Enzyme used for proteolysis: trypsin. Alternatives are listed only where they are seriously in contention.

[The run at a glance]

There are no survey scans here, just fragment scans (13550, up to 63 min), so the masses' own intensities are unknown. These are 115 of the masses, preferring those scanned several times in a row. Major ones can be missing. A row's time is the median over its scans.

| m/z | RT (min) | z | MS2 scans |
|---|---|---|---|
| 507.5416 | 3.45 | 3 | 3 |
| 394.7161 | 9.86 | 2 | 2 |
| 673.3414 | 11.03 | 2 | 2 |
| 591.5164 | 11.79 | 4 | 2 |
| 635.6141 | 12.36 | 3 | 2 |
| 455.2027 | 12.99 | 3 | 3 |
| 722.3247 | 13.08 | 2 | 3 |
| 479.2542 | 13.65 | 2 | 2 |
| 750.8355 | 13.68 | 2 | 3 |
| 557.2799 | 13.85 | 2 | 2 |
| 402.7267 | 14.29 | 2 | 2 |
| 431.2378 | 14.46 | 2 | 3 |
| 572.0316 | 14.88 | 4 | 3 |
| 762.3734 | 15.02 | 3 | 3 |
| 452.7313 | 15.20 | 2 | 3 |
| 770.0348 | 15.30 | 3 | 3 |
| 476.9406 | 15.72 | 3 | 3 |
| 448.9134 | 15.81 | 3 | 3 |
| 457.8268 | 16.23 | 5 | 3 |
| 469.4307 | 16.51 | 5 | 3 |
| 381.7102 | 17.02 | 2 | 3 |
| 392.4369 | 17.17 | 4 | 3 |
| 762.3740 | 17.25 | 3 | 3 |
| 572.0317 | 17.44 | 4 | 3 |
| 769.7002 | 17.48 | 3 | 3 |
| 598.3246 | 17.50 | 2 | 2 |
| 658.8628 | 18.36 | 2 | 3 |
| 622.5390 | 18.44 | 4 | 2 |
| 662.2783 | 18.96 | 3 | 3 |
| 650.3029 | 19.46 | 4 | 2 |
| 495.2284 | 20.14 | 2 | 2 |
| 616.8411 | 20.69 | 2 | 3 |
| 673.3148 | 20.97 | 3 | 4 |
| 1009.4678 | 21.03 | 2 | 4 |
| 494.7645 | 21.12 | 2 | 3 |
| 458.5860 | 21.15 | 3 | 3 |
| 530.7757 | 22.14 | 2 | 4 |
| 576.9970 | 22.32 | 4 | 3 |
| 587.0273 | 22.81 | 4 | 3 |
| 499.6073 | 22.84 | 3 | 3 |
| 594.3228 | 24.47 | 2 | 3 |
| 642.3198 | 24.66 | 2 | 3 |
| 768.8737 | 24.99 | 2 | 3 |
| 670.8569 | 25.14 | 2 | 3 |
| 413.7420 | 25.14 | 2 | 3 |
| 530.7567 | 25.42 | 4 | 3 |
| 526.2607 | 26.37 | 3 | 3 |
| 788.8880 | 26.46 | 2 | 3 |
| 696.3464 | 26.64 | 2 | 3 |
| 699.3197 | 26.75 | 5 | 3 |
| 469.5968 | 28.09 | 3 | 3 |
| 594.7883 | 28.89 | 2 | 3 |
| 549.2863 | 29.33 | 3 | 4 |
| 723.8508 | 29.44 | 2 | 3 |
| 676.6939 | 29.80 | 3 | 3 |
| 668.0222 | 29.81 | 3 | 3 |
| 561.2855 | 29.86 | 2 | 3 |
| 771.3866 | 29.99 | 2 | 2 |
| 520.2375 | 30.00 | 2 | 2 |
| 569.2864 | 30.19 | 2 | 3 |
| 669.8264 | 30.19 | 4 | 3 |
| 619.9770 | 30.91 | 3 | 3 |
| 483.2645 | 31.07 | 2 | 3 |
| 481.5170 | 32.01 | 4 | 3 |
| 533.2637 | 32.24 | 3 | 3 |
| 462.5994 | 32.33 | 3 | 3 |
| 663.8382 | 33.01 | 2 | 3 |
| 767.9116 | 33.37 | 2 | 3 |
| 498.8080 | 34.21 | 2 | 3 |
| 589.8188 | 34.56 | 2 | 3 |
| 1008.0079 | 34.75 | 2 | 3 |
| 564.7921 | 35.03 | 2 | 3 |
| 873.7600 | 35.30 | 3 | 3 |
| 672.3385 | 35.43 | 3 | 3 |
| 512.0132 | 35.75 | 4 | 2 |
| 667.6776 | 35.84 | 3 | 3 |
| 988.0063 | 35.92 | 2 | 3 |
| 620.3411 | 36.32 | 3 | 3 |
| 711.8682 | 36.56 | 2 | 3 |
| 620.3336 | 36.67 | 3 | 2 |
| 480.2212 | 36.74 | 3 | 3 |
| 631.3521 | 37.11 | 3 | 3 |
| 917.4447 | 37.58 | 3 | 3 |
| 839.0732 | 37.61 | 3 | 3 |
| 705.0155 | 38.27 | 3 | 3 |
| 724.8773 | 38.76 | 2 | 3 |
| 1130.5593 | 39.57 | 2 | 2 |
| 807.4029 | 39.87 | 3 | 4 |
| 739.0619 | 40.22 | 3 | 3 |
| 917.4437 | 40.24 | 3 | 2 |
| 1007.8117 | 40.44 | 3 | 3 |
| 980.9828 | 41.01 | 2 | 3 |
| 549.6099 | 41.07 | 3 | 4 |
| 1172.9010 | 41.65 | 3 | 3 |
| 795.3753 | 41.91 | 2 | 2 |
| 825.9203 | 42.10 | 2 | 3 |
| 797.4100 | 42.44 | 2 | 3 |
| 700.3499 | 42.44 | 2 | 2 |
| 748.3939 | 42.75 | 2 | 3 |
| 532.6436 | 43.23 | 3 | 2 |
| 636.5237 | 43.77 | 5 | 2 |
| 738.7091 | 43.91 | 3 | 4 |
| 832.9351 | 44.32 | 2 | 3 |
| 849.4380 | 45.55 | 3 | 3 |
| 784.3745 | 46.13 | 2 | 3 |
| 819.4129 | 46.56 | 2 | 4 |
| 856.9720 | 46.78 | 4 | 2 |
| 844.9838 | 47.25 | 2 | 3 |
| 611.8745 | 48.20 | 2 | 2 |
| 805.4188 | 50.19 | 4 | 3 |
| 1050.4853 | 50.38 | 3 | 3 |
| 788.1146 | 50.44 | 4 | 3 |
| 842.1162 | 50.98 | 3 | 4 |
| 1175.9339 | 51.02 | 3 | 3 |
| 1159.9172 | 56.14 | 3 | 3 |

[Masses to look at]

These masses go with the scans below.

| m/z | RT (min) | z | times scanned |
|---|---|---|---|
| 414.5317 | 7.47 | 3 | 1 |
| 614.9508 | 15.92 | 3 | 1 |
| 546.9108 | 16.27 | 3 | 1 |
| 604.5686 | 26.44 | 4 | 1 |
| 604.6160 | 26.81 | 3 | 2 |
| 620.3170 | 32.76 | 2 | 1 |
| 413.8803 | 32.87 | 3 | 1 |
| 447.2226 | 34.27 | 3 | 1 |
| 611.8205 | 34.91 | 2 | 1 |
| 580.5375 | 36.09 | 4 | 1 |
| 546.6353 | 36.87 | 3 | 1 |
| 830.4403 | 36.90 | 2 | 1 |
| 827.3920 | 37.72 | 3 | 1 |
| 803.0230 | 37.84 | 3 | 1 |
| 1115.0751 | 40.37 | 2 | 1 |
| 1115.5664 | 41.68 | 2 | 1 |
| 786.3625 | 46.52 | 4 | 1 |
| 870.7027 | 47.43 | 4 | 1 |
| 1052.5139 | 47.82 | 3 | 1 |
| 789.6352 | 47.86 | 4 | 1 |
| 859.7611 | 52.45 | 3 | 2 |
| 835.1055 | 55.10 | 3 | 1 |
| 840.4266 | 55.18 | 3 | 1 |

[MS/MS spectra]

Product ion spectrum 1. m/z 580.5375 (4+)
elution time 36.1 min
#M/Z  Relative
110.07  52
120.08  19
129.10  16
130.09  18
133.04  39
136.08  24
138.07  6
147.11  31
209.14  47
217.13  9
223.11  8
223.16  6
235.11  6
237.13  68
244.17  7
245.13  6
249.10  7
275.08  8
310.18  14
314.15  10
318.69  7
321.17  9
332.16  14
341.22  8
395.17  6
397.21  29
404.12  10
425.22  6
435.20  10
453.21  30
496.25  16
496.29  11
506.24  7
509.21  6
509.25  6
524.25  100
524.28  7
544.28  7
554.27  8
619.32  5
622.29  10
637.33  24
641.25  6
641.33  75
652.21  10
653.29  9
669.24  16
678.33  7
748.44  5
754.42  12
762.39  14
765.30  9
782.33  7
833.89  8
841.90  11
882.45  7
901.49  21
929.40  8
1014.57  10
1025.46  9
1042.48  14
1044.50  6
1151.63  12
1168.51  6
Annotated peaks:
147.11 y1 +K
310.18 y2 +Y
397.21 y3 +S
544.28 y4 +F
641.33 y5 +P
321.17 y5++
754.42 y6 +L
901.49 y7 +F
1014.57 y8 +L
1151.63 y9 +H
841.90 y13++
237.13 b2 +HV
453.21 b4 +SE
524.25 b5 +A
637.33 b6 +I
1168.51 b10
653.29 b11++ +H
129.10 y1-H2O
130.09 y1-NH3
435.20 b4-H2O
506.24 b5-H2O
619.32 b6-H2O
209.14 a2
425.22 a4
496.25 a5
217.13 internal PF-CO
235.11 internal FS
245.13 internal PF
275.08 internal C(+57.02)N
314.15 internal PFS-H2O
332.16 internal PFS
395.17 internal EQH
404.12 internal C(+57.02)NE
509.21 internal NEQH
110.07 H immonium
120.08 F immonium
133.04 C(cam) immonium
136.08 Y immonium
Candidates:
* HVSEAIC(+57.02)NEQHLFLPFSYK - 99%

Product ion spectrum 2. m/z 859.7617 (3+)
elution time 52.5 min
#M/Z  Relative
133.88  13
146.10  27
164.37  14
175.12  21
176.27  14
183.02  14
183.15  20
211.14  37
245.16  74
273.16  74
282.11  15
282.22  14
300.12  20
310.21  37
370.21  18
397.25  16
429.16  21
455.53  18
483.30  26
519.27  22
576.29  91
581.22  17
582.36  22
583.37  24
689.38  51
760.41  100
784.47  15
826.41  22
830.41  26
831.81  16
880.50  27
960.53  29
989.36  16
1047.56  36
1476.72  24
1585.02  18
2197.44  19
Annotated peaks:
175.12 y1 +R
519.27 y4 +C(+57.02)LA
576.29 y5 +G
689.38 y6 +L
760.41 y7 +A
960.53 y9 +TV
1047.56 y10 +S
273.16 b2 +(+26.02)-VF
370.21 b3 +P
483.30 b4 +L
582.36 b5 +V
245.16 a2
183.15 internal PL-CO
211.14 internal PL
282.11 internal PSD-H2O
300.12 internal PSD
310.21 internal PLV
397.25 internal PLVS
429.16 internal PSDE
Candidates:
* (+26.02)-VFPLVSC(+57.02)VSSPSDESTVALGC(+57.02)LAR - 40%

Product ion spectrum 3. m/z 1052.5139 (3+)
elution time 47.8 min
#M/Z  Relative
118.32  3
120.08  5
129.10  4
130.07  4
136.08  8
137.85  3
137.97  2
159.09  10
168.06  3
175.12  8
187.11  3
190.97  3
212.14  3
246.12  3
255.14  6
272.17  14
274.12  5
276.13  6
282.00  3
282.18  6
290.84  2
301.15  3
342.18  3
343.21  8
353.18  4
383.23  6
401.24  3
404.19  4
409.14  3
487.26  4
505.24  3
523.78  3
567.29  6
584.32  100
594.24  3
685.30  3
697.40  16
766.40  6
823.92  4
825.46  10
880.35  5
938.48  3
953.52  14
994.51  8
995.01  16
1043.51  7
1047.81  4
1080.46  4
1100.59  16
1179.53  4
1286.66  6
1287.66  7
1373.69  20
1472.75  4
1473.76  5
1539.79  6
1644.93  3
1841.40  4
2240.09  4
Annotated peaks:
175.12 y1 +R
272.17 y2 +P
343.21 y3 +A
487.26 y5 +GS
584.32 y6 +P
697.40 y7 +I
825.46 y8 +Q
953.52 y9 +Q
1100.59 y10 +F
1286.66 y11 +W
1373.69 y12 +S
187.11 b2 +VS
401.24 b4 +IT
1080.46 b11
1179.53 b12 +V
255.14 y2-NH3
567.29 y6-NH3
282.18 b3-H2O
383.23 b4-H2O
246.12 internal SW-CO
274.12 internal SW
276.13 internal FQ
301.15 internal SNV
342.18 internal GLGN
404.19 internal FQQ
120.08 F immonium
136.08 Y immonium
159.09 W immonium
1287.66 y11 isotope
Candidates:
* VSITC(+57.02)SGSSSNVGLGNYVSWFQQIPGSAPR - 99%

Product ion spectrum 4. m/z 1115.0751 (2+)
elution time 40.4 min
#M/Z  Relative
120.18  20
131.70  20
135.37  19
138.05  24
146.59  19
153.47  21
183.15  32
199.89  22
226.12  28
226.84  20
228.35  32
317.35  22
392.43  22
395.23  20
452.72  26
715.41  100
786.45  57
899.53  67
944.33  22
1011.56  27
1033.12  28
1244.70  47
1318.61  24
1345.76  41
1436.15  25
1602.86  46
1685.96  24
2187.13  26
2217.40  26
Annotated peaks:
715.41 y7
786.45 y8 +A
899.53 y9 +L
1244.70 y12 +MTL
1345.76 y13 +T
1602.86 y15 +EQ
183.15 a2
226.12 internal PQ
Candidates:
* LPQGC(+57.02)AEQTMTLLAPTLAASR - 90%

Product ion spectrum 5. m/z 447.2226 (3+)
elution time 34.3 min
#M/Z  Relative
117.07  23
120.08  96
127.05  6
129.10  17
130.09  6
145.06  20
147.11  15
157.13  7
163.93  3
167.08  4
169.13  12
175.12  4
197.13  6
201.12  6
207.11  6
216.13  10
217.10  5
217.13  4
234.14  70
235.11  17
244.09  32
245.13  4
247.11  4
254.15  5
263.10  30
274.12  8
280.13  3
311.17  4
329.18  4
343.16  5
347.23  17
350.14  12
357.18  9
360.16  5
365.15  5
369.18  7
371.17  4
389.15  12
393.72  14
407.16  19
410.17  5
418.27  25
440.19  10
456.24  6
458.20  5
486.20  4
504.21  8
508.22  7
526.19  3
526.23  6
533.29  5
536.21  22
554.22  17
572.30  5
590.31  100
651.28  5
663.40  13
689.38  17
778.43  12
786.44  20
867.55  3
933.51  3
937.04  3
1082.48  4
Annotated peaks:
147.11 y1 +K
234.14 y2 +S
347.23 y3 +I
418.27 y4 +A
533.29 y5 +D
590.31 y6 +G
689.38 y7 +V
786.44 y8 +P
393.72 y8++
933.51 y9 +F
145.06 b2 +GS
407.16 b4 +FD
554.22 b5 +F
651.28 b6 +P
129.10 y1-H2O
130.09 y1-NH3
216.13 y2-H2O
201.12 y4-NH3++
572.30 y6-H2O
127.05 b2-H2O
274.12 b3-H2O
389.15 b4-H2O
536.21 b5-H2O
117.07 a2
526.23 a5
169.13 internal PV-CO
197.13 internal PV
207.11 internal SF-CO
217.10 internal SF-H2O
217.13 internal FP-CO
235.11 internal SF
244.09 internal GDA
245.13 internal FP
254.15 internal PVG
263.10 internal FD
343.16 internal VGDA
350.14 internal SFD
357.18 internal GDAI
360.16 internal DFP
369.18 internal PVGD
410.17 internal FDF
120.08 F immonium
Candidates:
* GSFDFPVGDAISK - 99%

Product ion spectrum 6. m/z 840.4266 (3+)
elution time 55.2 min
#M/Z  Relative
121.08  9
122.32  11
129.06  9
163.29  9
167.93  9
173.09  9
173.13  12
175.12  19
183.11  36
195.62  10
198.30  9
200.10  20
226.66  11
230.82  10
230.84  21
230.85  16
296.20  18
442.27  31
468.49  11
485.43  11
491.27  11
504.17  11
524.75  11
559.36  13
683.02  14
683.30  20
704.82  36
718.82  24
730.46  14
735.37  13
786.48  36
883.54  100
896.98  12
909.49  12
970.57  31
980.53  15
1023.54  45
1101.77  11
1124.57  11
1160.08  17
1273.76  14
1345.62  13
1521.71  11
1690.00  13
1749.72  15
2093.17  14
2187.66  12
Annotated peaks:
175.12 y1 +R
559.36 y5
786.48 y8 +GGL
883.54 y9 +P
442.27 y9++
970.57 y10 +S
1023.54 y21++
1124.57 y23++ +SD
1160.08 y24++ +A
183.11 b2-H2O
173.13 a2
173.09 internal TA
Candidates:
* VTASDPLEALGSEGALSPGGLASLLR + a calcium ion in place of two protons (+37.947 Da) (site open) - 40%

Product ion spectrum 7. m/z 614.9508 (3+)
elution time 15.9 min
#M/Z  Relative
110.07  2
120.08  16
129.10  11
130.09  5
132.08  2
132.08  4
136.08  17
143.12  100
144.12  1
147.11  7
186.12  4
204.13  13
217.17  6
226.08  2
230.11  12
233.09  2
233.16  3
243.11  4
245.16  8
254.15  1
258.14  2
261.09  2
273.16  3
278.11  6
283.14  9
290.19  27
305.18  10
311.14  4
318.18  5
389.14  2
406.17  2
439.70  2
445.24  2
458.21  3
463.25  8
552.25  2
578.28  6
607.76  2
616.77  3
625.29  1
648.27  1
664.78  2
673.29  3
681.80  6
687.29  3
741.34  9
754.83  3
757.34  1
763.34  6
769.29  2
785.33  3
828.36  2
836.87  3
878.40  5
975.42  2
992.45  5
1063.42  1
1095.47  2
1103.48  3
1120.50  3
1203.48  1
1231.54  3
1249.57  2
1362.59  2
Annotated peaks:
147.11 y1 +K
204.13 y2 +G
305.18 y3 +T
463.25 y5 +GT
578.28 y6 +D
741.34 y7 +Y
878.40 y8 +H
439.70 y8++
992.45 y9 +N
1120.50 y10 +Q
1362.59 y12 +NQ
681.80 y12++
763.34 y13++ +Y
836.87 y14++ +F
318.18 b2 +(+57.02)-IF
129.10 y1-H2O
130.09 y1-NH3
186.12 y2-H2O
445.24 y5-H2O
975.42 y9-NH3
1103.48 y10-NH3
552.25 y10-NH3++
1231.54 y11-NH3
673.29 y12-NH3++
754.83 y13-NH3++
828.36 y14-NH3++
143.12 a1
290.19 a2
243.11 internal NQ
278.11 internal YN
283.14 internal FY-CO
311.14 internal FY
406.17 internal YNQ
110.07 H immonium
120.08 F immonium
136.08 Y immonium
Candidates:
* (+57.02)-IFYNQQNHYDGTTGK - 85%

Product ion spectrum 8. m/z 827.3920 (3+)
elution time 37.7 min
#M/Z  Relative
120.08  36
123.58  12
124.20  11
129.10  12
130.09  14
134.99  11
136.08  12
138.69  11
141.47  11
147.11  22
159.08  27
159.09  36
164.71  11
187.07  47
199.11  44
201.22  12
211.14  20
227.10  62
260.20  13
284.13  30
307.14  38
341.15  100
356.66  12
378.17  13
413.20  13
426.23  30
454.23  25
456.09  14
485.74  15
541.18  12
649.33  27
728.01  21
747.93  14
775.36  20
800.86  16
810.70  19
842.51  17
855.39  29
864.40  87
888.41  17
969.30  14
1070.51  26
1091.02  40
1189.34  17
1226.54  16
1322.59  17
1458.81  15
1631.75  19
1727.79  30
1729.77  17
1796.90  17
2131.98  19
Annotated peaks: no assignments
Candidates: not identified

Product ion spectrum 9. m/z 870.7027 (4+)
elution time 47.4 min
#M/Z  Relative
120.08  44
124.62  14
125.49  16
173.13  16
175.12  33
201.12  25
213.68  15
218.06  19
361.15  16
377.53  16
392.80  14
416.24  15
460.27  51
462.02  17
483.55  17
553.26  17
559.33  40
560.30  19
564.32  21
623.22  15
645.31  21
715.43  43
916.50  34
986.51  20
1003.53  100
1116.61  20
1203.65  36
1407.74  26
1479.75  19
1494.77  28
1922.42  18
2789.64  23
Annotated peaks:
175.12 y1 +R
460.27 y3 +WV
559.33 y4 +V
715.43 y6 +GV
916.50 y8 +SN
1003.53 y9 +S
1116.61 y10 +L
1203.65 y11 +S
1407.74 y13 +GF
1494.77 y14 +S
986.51 y9-NH3
553.26 b6-H2O
173.13 internal SL-CO
201.12 internal SL
361.15 internal C(+57.02)TV
120.08 F immonium
Candidates:
* ESGPSLVKPSQTLSLTC(+57.02)TVSGFSLSSNGVVWVR - 90%

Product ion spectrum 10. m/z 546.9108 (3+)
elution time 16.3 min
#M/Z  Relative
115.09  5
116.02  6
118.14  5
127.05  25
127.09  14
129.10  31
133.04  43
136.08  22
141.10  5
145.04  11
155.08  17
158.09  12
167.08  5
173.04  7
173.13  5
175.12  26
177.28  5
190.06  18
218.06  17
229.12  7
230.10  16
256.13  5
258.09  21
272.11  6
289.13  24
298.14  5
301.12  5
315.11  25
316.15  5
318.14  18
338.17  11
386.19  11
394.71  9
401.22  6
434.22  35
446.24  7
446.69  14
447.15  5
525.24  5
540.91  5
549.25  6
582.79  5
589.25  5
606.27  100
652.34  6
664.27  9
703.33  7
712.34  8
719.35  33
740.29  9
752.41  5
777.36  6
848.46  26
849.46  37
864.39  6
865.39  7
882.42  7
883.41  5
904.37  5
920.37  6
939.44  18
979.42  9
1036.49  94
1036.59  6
Annotated peaks:
175.12 y1 +R
434.22 y3 +QM
549.25 y4 +D
606.27 y5 +G
719.35 y6 +I
882.42 y7 +Y
939.44 y8 +G
1036.49 y9 +P
582.79 y10++ +K
218.06 b2 +C(+57.02)G
315.11 b3 +P
920.37 b8
158.09 y1-NH3
289.13 y2-NH3
865.39 y7-NH3
740.29 b7-NH3
133.04 a1
190.06 a2
540.91 prec-H2O+++
127.09 internal GP-CO
155.08 internal GP
230.10 internal PC(+57.02)-CO
258.09 internal PC(+57.02)
301.12 internal GDQ
318.14 internal PGY
386.19 internal PC(+57.02)K
446.24 internal KPGY
703.33 internal PC(+57.02)KPGY
136.08 Y immonium
Candidates:
* C(+57.02)GPC(+57.02)KPGYIGDQMR - 99%

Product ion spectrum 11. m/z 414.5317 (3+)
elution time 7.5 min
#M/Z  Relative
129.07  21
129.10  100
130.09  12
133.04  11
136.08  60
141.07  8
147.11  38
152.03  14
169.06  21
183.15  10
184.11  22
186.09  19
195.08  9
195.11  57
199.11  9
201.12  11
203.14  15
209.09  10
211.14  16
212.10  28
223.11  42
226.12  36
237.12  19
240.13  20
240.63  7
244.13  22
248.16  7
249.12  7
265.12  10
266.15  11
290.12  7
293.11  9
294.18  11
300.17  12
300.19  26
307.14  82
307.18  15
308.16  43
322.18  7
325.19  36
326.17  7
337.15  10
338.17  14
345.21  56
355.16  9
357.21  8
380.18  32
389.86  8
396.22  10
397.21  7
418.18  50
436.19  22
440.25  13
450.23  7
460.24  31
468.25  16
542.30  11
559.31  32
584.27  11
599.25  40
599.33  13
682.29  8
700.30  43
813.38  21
Annotated peaks:
147.11 y1 +K
307.14 y2 +C(+57.02)
436.19 y3 +E
599.25 y4 +Y
700.30 y5 +T
813.38 y6 +I
186.09 b2 +GQ
542.30 b5 +DKI
322.18 b6++ +T
129.10 y1-H2O
130.09 y1-NH3
290.12 y2-NH3
418.18 y3-H2O
682.29 y5-H2O
584.27 y9-NH3++
169.06 b2-NH3
357.21 internal DKI
133.04 C(cam) immonium
136.08 Y immonium
Candidates:
* GQDKITYEC(+57.02)K - 99%

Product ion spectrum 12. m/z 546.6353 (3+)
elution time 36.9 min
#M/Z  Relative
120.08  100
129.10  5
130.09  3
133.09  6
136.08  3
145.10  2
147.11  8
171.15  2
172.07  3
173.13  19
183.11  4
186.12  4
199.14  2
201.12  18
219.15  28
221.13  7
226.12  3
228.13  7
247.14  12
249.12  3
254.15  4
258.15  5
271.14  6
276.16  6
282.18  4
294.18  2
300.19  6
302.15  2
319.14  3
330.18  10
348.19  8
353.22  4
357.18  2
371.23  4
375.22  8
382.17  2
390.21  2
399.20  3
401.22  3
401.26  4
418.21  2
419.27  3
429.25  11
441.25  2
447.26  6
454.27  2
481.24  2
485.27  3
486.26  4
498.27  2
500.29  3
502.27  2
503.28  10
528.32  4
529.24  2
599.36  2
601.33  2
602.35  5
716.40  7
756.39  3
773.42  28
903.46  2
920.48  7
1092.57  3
Annotated peaks:
147.11 y1 +K
276.16 y2 +E
375.22 y3 +V
503.28 y4 +Q
602.35 y5 +V
716.40 y6 +N
773.42 y7 +G
920.48 y8 +F
1092.57 y10 +AT
247.14 b2 +FV
348.19 b3 +T
447.26 b4 +V
129.10 y1-H2O
130.09 y1-NH3
258.15 y2-H2O
485.27 y4-H2O
486.26 y4-NH3
756.39 y7-NH3
903.46 y8-NH3
502.27 y9-H2O++
330.18 b3-H2O
429.25 b4-H2O
528.32 b5-H2O
599.36 b6-H2O
219.15 a2
419.27 a4
171.15 internal VV-CO
172.07 internal GN
173.13 internal VT-CO
183.11 internal VT-H2O
199.14 internal VV
201.12 internal VT
221.13 internal TF-CO
228.13 internal VQ
249.12 internal TF
271.14 internal GNV
282.18 internal VTV-H2O
300.19 internal VTV
319.14 internal FGN
357.18 internal QVE
371.23 internal TVVA
399.20 internal GNVQ
418.21 internal FGNV
441.25 internal NVQV
120.08 F immonium
Candidates:
* FVTVVATFGNVQVEK - 99%

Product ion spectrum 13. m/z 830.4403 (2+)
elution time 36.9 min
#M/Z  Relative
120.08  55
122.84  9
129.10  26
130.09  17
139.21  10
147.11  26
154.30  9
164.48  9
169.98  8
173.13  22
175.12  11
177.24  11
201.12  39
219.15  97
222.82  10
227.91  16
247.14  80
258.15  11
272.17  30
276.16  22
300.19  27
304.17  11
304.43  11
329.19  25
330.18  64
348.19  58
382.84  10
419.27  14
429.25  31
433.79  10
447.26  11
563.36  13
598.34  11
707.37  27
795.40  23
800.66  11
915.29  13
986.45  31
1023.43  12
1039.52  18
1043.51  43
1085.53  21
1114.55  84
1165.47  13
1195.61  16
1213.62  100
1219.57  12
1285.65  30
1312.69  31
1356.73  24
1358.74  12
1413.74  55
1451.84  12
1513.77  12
Annotated peaks: no assignments
Candidates: unassigned

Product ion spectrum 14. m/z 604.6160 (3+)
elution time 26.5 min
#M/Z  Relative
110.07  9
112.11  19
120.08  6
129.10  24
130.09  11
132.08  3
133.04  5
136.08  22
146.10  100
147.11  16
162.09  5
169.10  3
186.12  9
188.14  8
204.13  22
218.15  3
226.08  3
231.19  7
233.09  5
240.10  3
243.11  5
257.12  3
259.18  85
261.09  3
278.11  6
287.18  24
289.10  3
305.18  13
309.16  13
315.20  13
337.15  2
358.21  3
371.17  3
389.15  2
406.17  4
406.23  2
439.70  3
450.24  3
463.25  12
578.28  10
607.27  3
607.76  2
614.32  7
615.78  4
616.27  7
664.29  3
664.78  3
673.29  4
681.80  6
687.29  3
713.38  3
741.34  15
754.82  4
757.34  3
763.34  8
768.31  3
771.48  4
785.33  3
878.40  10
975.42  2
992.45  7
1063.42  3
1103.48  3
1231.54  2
Relative to scan 7, this peptide measures about 31.00 Da lighter. The peaks in common include scan 7's y5, y6, y7, y8, y8++, y9, y12++ and y13++. Shifted by that mass: scan 7's b2 to 287.18.
Annotated peaks:
147.11 y1 +K
204.13 y2 +G
305.18 y3 +T
406.23 y4 +T
463.25 y5 +G
578.28 y6 +D
741.34 y7 +Y
878.40 y8 +H
439.70 y8++
992.45 y9 +N
681.80 y12++ +NQQ
763.34 y13++ +Y
287.18 b2 +(+26.02)-IF
450.24 b3 +Y
129.10 y1-H2O
130.09 y1-NH3
186.12 y2-H2O
975.42 y9-NH3
1103.48 y10-NH3
1231.54 y11-NH3
615.78 y11-H2O++
616.27 y11-NH3++
673.29 y12-NH3++
754.82 y13-NH3++
112.11 a1
259.18 a2
243.11 internal NQ
257.12 internal QQ
278.11 internal YN
371.17 internal NQQ
406.17 internal YNQ
110.07 H immonium
120.08 F immonium
136.08 Y immonium
Candidates:
* (+26.02)-IFYNQQNHYDGTTGK - 85%

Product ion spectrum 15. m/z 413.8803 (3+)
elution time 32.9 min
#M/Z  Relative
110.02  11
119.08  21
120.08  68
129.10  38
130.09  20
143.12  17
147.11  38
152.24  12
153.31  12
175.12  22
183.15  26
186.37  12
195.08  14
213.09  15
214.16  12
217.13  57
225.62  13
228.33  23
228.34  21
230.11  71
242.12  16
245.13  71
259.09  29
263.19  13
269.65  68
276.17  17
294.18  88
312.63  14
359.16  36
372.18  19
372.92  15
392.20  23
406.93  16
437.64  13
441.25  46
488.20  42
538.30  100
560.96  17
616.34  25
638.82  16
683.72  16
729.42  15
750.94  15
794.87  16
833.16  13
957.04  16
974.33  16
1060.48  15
Annotated peaks:
147.11 y1 +K
294.18 y2 +F
441.25 y3 +F
538.30 y4 +P
269.65 y4++
230.11 b2 +TQ
359.16 b3 +E
488.20 b4 +E
129.10 y1-H2O
130.09 y1-NH3
276.17 y2-H2O
213.09 b2-NH3
217.13 internal PF-CO
245.13 internal PF
259.09 internal EE
372.18 internal EEL
392.20 internal PFF
120.08 F immonium
Candidates:
* TQEELTPFFK - 99%

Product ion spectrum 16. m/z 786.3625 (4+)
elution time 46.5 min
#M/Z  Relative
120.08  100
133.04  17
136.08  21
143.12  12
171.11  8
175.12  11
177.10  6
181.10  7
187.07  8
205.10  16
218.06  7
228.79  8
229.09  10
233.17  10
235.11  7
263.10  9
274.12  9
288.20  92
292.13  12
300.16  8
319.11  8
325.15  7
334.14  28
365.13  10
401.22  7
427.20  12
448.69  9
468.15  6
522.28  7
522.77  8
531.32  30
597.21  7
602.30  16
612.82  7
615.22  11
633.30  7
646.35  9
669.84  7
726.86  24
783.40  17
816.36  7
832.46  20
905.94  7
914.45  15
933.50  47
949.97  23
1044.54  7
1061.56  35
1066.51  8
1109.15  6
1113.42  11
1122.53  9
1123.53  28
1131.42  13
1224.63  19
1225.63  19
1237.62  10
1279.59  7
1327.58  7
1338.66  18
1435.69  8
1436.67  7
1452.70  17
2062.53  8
Annotated peaks:
175.12 y1 +R
288.20 y2 +L
531.32 y4 +KD
646.35 y5 +D
832.46 y7 +SV
933.50 y8 +T
1061.56 y9 +Q
1224.63 y10 +Y
612.82 y10++
1338.66 y11 +N
669.84 y11++
1452.70 y12 +N
726.86 y12++
783.40 y13++ +L
914.45 y15++ +DF
949.97 y16++ +A
205.10 b2 +FG
292.13 b3 +S
615.22 b5 +YC(+57.02)
1131.42 b10
1044.54 y9-NH3
522.28 y9-H2O++
522.77 y9-NH3++
1435.69 y12-NH3
905.94 y15-NH3++
274.12 b3-H2O
597.21 b5-H2O
1113.42 b10-H2O
177.10 a2
143.12 internal GI-CO
171.11 internal GI
187.07 internal AD
218.06 internal C(+57.02)G
229.09 internal NN
235.11 internal DF-CO
263.10 internal DF
300.16 internal PTT
319.11 internal TC(+57.02)G
334.14 internal ADF
468.15 internal GSYC(+57.02)
120.08 F immonium
133.04 C(cam) immonium
136.08 Y immonium
1225.63 y10 isotope
Candidates:
* FGSYC(+57.02)PTTC(+57.02)GIADFLNNYQTSVDKDLR - 99%

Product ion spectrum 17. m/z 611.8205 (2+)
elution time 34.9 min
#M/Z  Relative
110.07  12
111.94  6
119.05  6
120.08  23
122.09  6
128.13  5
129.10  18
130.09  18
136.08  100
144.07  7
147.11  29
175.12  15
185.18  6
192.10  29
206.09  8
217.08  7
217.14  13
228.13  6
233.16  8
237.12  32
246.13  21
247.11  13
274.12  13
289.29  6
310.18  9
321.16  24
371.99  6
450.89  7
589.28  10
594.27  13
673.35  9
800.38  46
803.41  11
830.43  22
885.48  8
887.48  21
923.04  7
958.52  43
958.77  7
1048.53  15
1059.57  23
Annotated peaks:
147.11 y1 +K
310.18 y2 +Y
673.35 y5 +LD(+21.98)I
887.48 y7 +TL
958.52 y8 +A
1059.57 y9 +T
800.38 b7
129.10 y1-H2O
130.09 y1-NH3
247.11 b2-H2O
237.12 a2
136.08 Y immonium
Candidates:
* YTATLLDIYK, carrying a sodium ion in place of a proton (+21.982 Da) at an undetermined site - 90%

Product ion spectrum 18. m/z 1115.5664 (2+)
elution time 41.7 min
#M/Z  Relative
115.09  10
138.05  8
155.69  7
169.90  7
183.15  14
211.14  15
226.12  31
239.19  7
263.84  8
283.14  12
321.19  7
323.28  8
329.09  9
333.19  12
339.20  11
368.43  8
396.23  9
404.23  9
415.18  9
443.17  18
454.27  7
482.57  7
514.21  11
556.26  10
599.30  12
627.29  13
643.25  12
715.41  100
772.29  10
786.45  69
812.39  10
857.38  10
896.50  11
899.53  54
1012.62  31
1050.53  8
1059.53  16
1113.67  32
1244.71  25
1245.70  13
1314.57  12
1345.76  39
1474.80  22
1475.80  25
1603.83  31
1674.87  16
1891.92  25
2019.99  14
Relative to scan 4, this peptide measures about 0.98 Da heavier. Shared peaks include scan 4's y7, y8, y9, y12 and y13. Moved by the same mass: that scan's y15 to 1603.83.
Annotated peaks:
333.19 y3 +ASR
404.23 y4 +A
715.41 y7 +PTL
786.45 y8 +A
899.53 y9 +L
1012.62 y10 +L
1113.67 y11 +T
1244.71 y12 +M
1345.76 y13 +T
1474.80 y14 +Q(+0.98)
1603.83 y15 +E
1674.87 y16 +A
1891.92 y18 +GC(+57.02)
2019.99 y19 +Q
211.14 b2 +LP
339.20 b3 +Q
396.23 b4 +G
556.26 b5 +C(+57.02)
627.29 b6 +A
321.19 b3-H2O
1314.57 b12-NH3
183.15 a2
599.30 a6
226.12 internal PQ
283.14 internal PQG
443.17 internal PQGC(+57.02)
454.27 internal PTLAA
514.21 internal PQGC(+57.02)A
643.25 internal PQGC(+57.02)AE
1475.80 y14 isotope
Candidates:
* LPQGC(+57.02)AEQ(+0.98)TMTLLAPTLAASR - 99%

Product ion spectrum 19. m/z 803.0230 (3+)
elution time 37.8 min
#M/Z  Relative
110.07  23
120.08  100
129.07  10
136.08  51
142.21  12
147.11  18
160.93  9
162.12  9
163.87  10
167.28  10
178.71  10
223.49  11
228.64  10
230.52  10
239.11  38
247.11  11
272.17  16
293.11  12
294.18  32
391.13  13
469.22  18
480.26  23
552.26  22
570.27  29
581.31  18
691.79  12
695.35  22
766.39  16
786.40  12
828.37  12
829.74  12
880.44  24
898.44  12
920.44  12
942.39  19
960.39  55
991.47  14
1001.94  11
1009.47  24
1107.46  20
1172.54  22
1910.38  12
Annotated peaks:
147.11 y1 +K
294.18 y2 +F
480.26 y3 +W
581.31 y4 +T
695.35 y5 +N
766.39 y6 +A
880.44 y7 +N
1009.47 y8 +E
1172.54 y9 +Y
239.11 b2 +HT
469.22 b4 +VM
570.27 b5 +T
960.39 b9
1107.46 b10 +F
991.47 y8-H2O
552.26 b5-H2O
942.39 b9-H2O
293.11 internal YE
391.13 internal MGSD
110.07 H immonium
120.08 F immonium
136.08 Y immonium
Candidates:
* HTVMTMGSDFQYENANTWFK - 99%

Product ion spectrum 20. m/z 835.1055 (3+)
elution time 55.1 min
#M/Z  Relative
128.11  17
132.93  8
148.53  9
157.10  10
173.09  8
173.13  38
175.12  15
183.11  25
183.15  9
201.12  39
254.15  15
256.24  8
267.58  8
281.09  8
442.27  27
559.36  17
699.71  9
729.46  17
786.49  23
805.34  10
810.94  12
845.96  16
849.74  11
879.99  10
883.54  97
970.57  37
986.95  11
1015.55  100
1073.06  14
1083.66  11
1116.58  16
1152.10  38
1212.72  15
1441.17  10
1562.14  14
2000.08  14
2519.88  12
Annotated peaks:
175.12 y1 +R
559.36 y5
729.46 y7 +GL
786.49 y8 +G
883.54 y9 +P
442.27 y9++
970.57 y10 +S
1083.66 y11 +L
845.96 y18++
1015.55 y21++ +PLE
1073.06 y22++ +D
1116.58 y23++ +S
1152.10 y24++ +A
201.12 b2 +VT
183.11 b2-H2O
254.15 b3-H2O
173.13 a2
173.09 internal TA
Candidates:
* VTASDPLEALGSEGALSPGGLASLLR and a sodium ion in place of a proton (+21.982 Da), position not fixed by the fragments - 40%

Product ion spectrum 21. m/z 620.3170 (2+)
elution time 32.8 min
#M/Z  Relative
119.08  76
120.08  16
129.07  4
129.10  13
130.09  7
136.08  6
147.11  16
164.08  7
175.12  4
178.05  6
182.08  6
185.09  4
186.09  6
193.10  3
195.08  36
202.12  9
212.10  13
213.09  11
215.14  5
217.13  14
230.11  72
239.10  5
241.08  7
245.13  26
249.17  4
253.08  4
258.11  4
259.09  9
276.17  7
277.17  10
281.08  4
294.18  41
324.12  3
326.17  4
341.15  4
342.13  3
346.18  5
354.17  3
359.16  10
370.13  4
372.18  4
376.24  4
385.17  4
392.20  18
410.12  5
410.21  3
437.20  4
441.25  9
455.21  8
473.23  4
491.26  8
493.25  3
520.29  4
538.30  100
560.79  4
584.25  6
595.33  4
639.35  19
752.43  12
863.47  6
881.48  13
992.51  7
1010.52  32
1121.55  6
Same neutral mass as scan 15, in a different charge state and at about the same time. Recurring here: that scan's b2, b3, y1, y2, y3 and y4.
Annotated peaks:
147.11 y1 +K
294.18 y2 +F
441.25 y3 +F
538.30 y4 +P
639.35 y5 +T
752.43 y6 +L
881.48 y7 +E
1010.52 y8 +E
230.11 b2 +TQ
359.16 b3 +E
129.10 y1-H2O
130.09 y1-NH3
276.17 y2-H2O
520.29 y4-H2O
863.47 y7-H2O
992.51 y8-H2O
1121.55 y9-NH3
560.79 y9-H2O++
212.10 b2-H2O
213.09 b2-NH3
341.15 b3-H2O
342.13 b3-NH3
584.25 b5-NH3
202.12 a2
215.14 internal LT
217.13 internal PF-CO
241.08 internal EE-H2O
245.13 internal PF
258.11 internal QE
259.09 internal EE
346.18 internal TPF
354.17 internal EEL-H2O
372.18 internal EEL
392.20 internal PFF
473.23 internal EELT
493.25 internal TPFF
120.08 F immonium
Candidates:
* TQEELTPFFK - 99%

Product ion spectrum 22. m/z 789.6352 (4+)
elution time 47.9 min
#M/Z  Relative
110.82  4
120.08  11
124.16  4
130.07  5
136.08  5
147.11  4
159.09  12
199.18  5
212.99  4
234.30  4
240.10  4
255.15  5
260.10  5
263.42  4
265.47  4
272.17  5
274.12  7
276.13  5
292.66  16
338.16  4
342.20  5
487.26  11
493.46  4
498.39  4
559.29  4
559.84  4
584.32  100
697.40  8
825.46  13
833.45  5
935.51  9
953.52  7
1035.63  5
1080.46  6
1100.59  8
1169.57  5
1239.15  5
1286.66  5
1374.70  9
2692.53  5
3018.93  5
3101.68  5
The same neutral mass as scan 3, in a different charge state and at about the same time. The peaks in common include scan 3's y2, y5, y6, y7, y8, y9, y10 and y11.
Annotated peaks:
272.17 y2 +PR
487.26 y5 +GSA
584.32 y6 +P
292.66 y6++
697.40 y7 +I
825.46 y8 +Q
953.52 y9 +Q
1100.59 y10 +F
1286.66 y11 +W
1080.46 b11
255.15 y2-NH3
935.51 y9-H2O
274.12 internal SW
276.13 internal FQ
120.08 F immonium
136.08 Y immonium
159.09 W immonium
Candidates:
* VSITC(+57.02)SGSSSNVGLGNYVSWFQQIPGSAPR - 90%

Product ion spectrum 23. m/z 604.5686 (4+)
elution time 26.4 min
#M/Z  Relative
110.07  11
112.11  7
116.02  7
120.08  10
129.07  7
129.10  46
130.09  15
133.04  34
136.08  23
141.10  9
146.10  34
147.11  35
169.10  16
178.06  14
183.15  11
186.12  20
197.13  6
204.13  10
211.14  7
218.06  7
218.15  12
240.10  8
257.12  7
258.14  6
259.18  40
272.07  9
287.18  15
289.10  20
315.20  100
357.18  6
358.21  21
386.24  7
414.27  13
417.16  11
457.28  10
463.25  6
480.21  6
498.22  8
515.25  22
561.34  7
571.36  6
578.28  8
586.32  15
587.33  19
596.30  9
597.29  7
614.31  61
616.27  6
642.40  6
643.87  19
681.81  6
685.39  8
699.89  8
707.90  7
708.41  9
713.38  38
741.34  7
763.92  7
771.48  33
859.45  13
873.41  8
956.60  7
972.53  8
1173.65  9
Annotated peaks:
147.11 y1 +K
218.15 y2 +A
315.20 y3 +P
414.27 y4 +V
561.34 y5 +F
771.48 y7 +PI
386.24 y7++
956.60 y9 +GK
1173.65 y11 +GC(+57.02)
587.33 y11++
643.87 y12++ +L
707.90 y13++ +Q
258.14 b2 +KE
515.25 b4 +EQ
614.31 b5 +V
713.38 b6 +V
873.41 b7 +C(+57.02)
129.10 y1-H2O
130.09 y1-NH3
498.22 b4-NH3
596.30 b5-H2O
597.29 b5-NH3
586.32 a5
685.39 a6
141.10 internal PA-CO
169.10 internal PA
183.15 internal PI-CO
186.12 internal GK
197.13 internal VP
211.14 internal PI
218.06 internal GC(+57.02)
257.12 internal QQ
289.10 internal C(+57.02)Q
357.18 internal EQV
358.21 internal PIF
417.16 internal C(+57.02)QQ
457.28 internal PIFV
120.08 F immonium
133.04 C(cam) immonium
Candidates:
* KEEQVVC(+57.02)QQLGC(+57.02)GKPIFVPAK - 99%

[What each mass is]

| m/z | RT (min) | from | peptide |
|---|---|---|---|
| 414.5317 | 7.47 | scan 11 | GQDKITYEC(+57.02)K |
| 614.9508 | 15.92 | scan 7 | (+57.02)-IFYNQQNHYDGTTGK |
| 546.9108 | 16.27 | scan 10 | C(+57.02)GPC(+57.02)KPGYIGDQMR |
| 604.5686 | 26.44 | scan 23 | KEEQVVC(+57.02)QQLGC(+57.02)GKPIFVPAK |
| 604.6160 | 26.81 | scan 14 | (+26.02)-IFYNQQNHYDGTTGK |
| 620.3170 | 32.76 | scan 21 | TQEELTPFFK |
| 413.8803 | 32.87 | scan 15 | TQEELTPFFK |
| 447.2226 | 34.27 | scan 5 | GSFDFPVGDAISK |
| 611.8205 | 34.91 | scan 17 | YTATLLDIYK with a sodium ion in place of a proton (+21.982 Da) (unlocalised) |
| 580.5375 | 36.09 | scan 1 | HVSEAIC(+57.02)NEQHLFLPFSYK |
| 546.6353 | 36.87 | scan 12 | FVTVVATFGNVQVEK |
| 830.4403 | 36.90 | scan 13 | no label |
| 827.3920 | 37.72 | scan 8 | no label |
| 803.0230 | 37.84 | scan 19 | HTVMTMGSDFQYENANTWFK |
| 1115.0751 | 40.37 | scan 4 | LPQGC(+57.02)AEQTMTLLAPTLAASR |
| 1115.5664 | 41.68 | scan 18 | LPQGC(+57.02)AEQ(+0.98)TMTLLAPTLAASR |
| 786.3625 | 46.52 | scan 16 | FGSYC(+57.02)PTTC(+57.02)GIADFLNNYQTSVDKDLR |
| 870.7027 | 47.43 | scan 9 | ESGPSLVKPSQTLSLTC(+57.02)TVSGFSLSSNGVVWVR |
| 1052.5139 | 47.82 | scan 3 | VSITC(+57.02)SGSSSNVGLGNYVSWFQQIPGSAPR |
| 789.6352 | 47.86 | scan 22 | VSITC(+57.02)SGSSSNVGLGNYVSWFQQIPGSAPR |
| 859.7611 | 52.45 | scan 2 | (+26.02)-VFPLVSC(+57.02)VSSPSDESTVALGC(+57.02)LAR (only a guess) |
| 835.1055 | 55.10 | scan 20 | VTASDPLEALGSEGALSPGGLASLLR + a sodium ion in place of a proton (+21.982 Da) (site open) (only a guess) |
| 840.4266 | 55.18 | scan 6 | VTASDPLEALGSEGALSPGGLASLLR + a calcium ion in place of two protons (+37.947 Da) (site open) (only a guess) |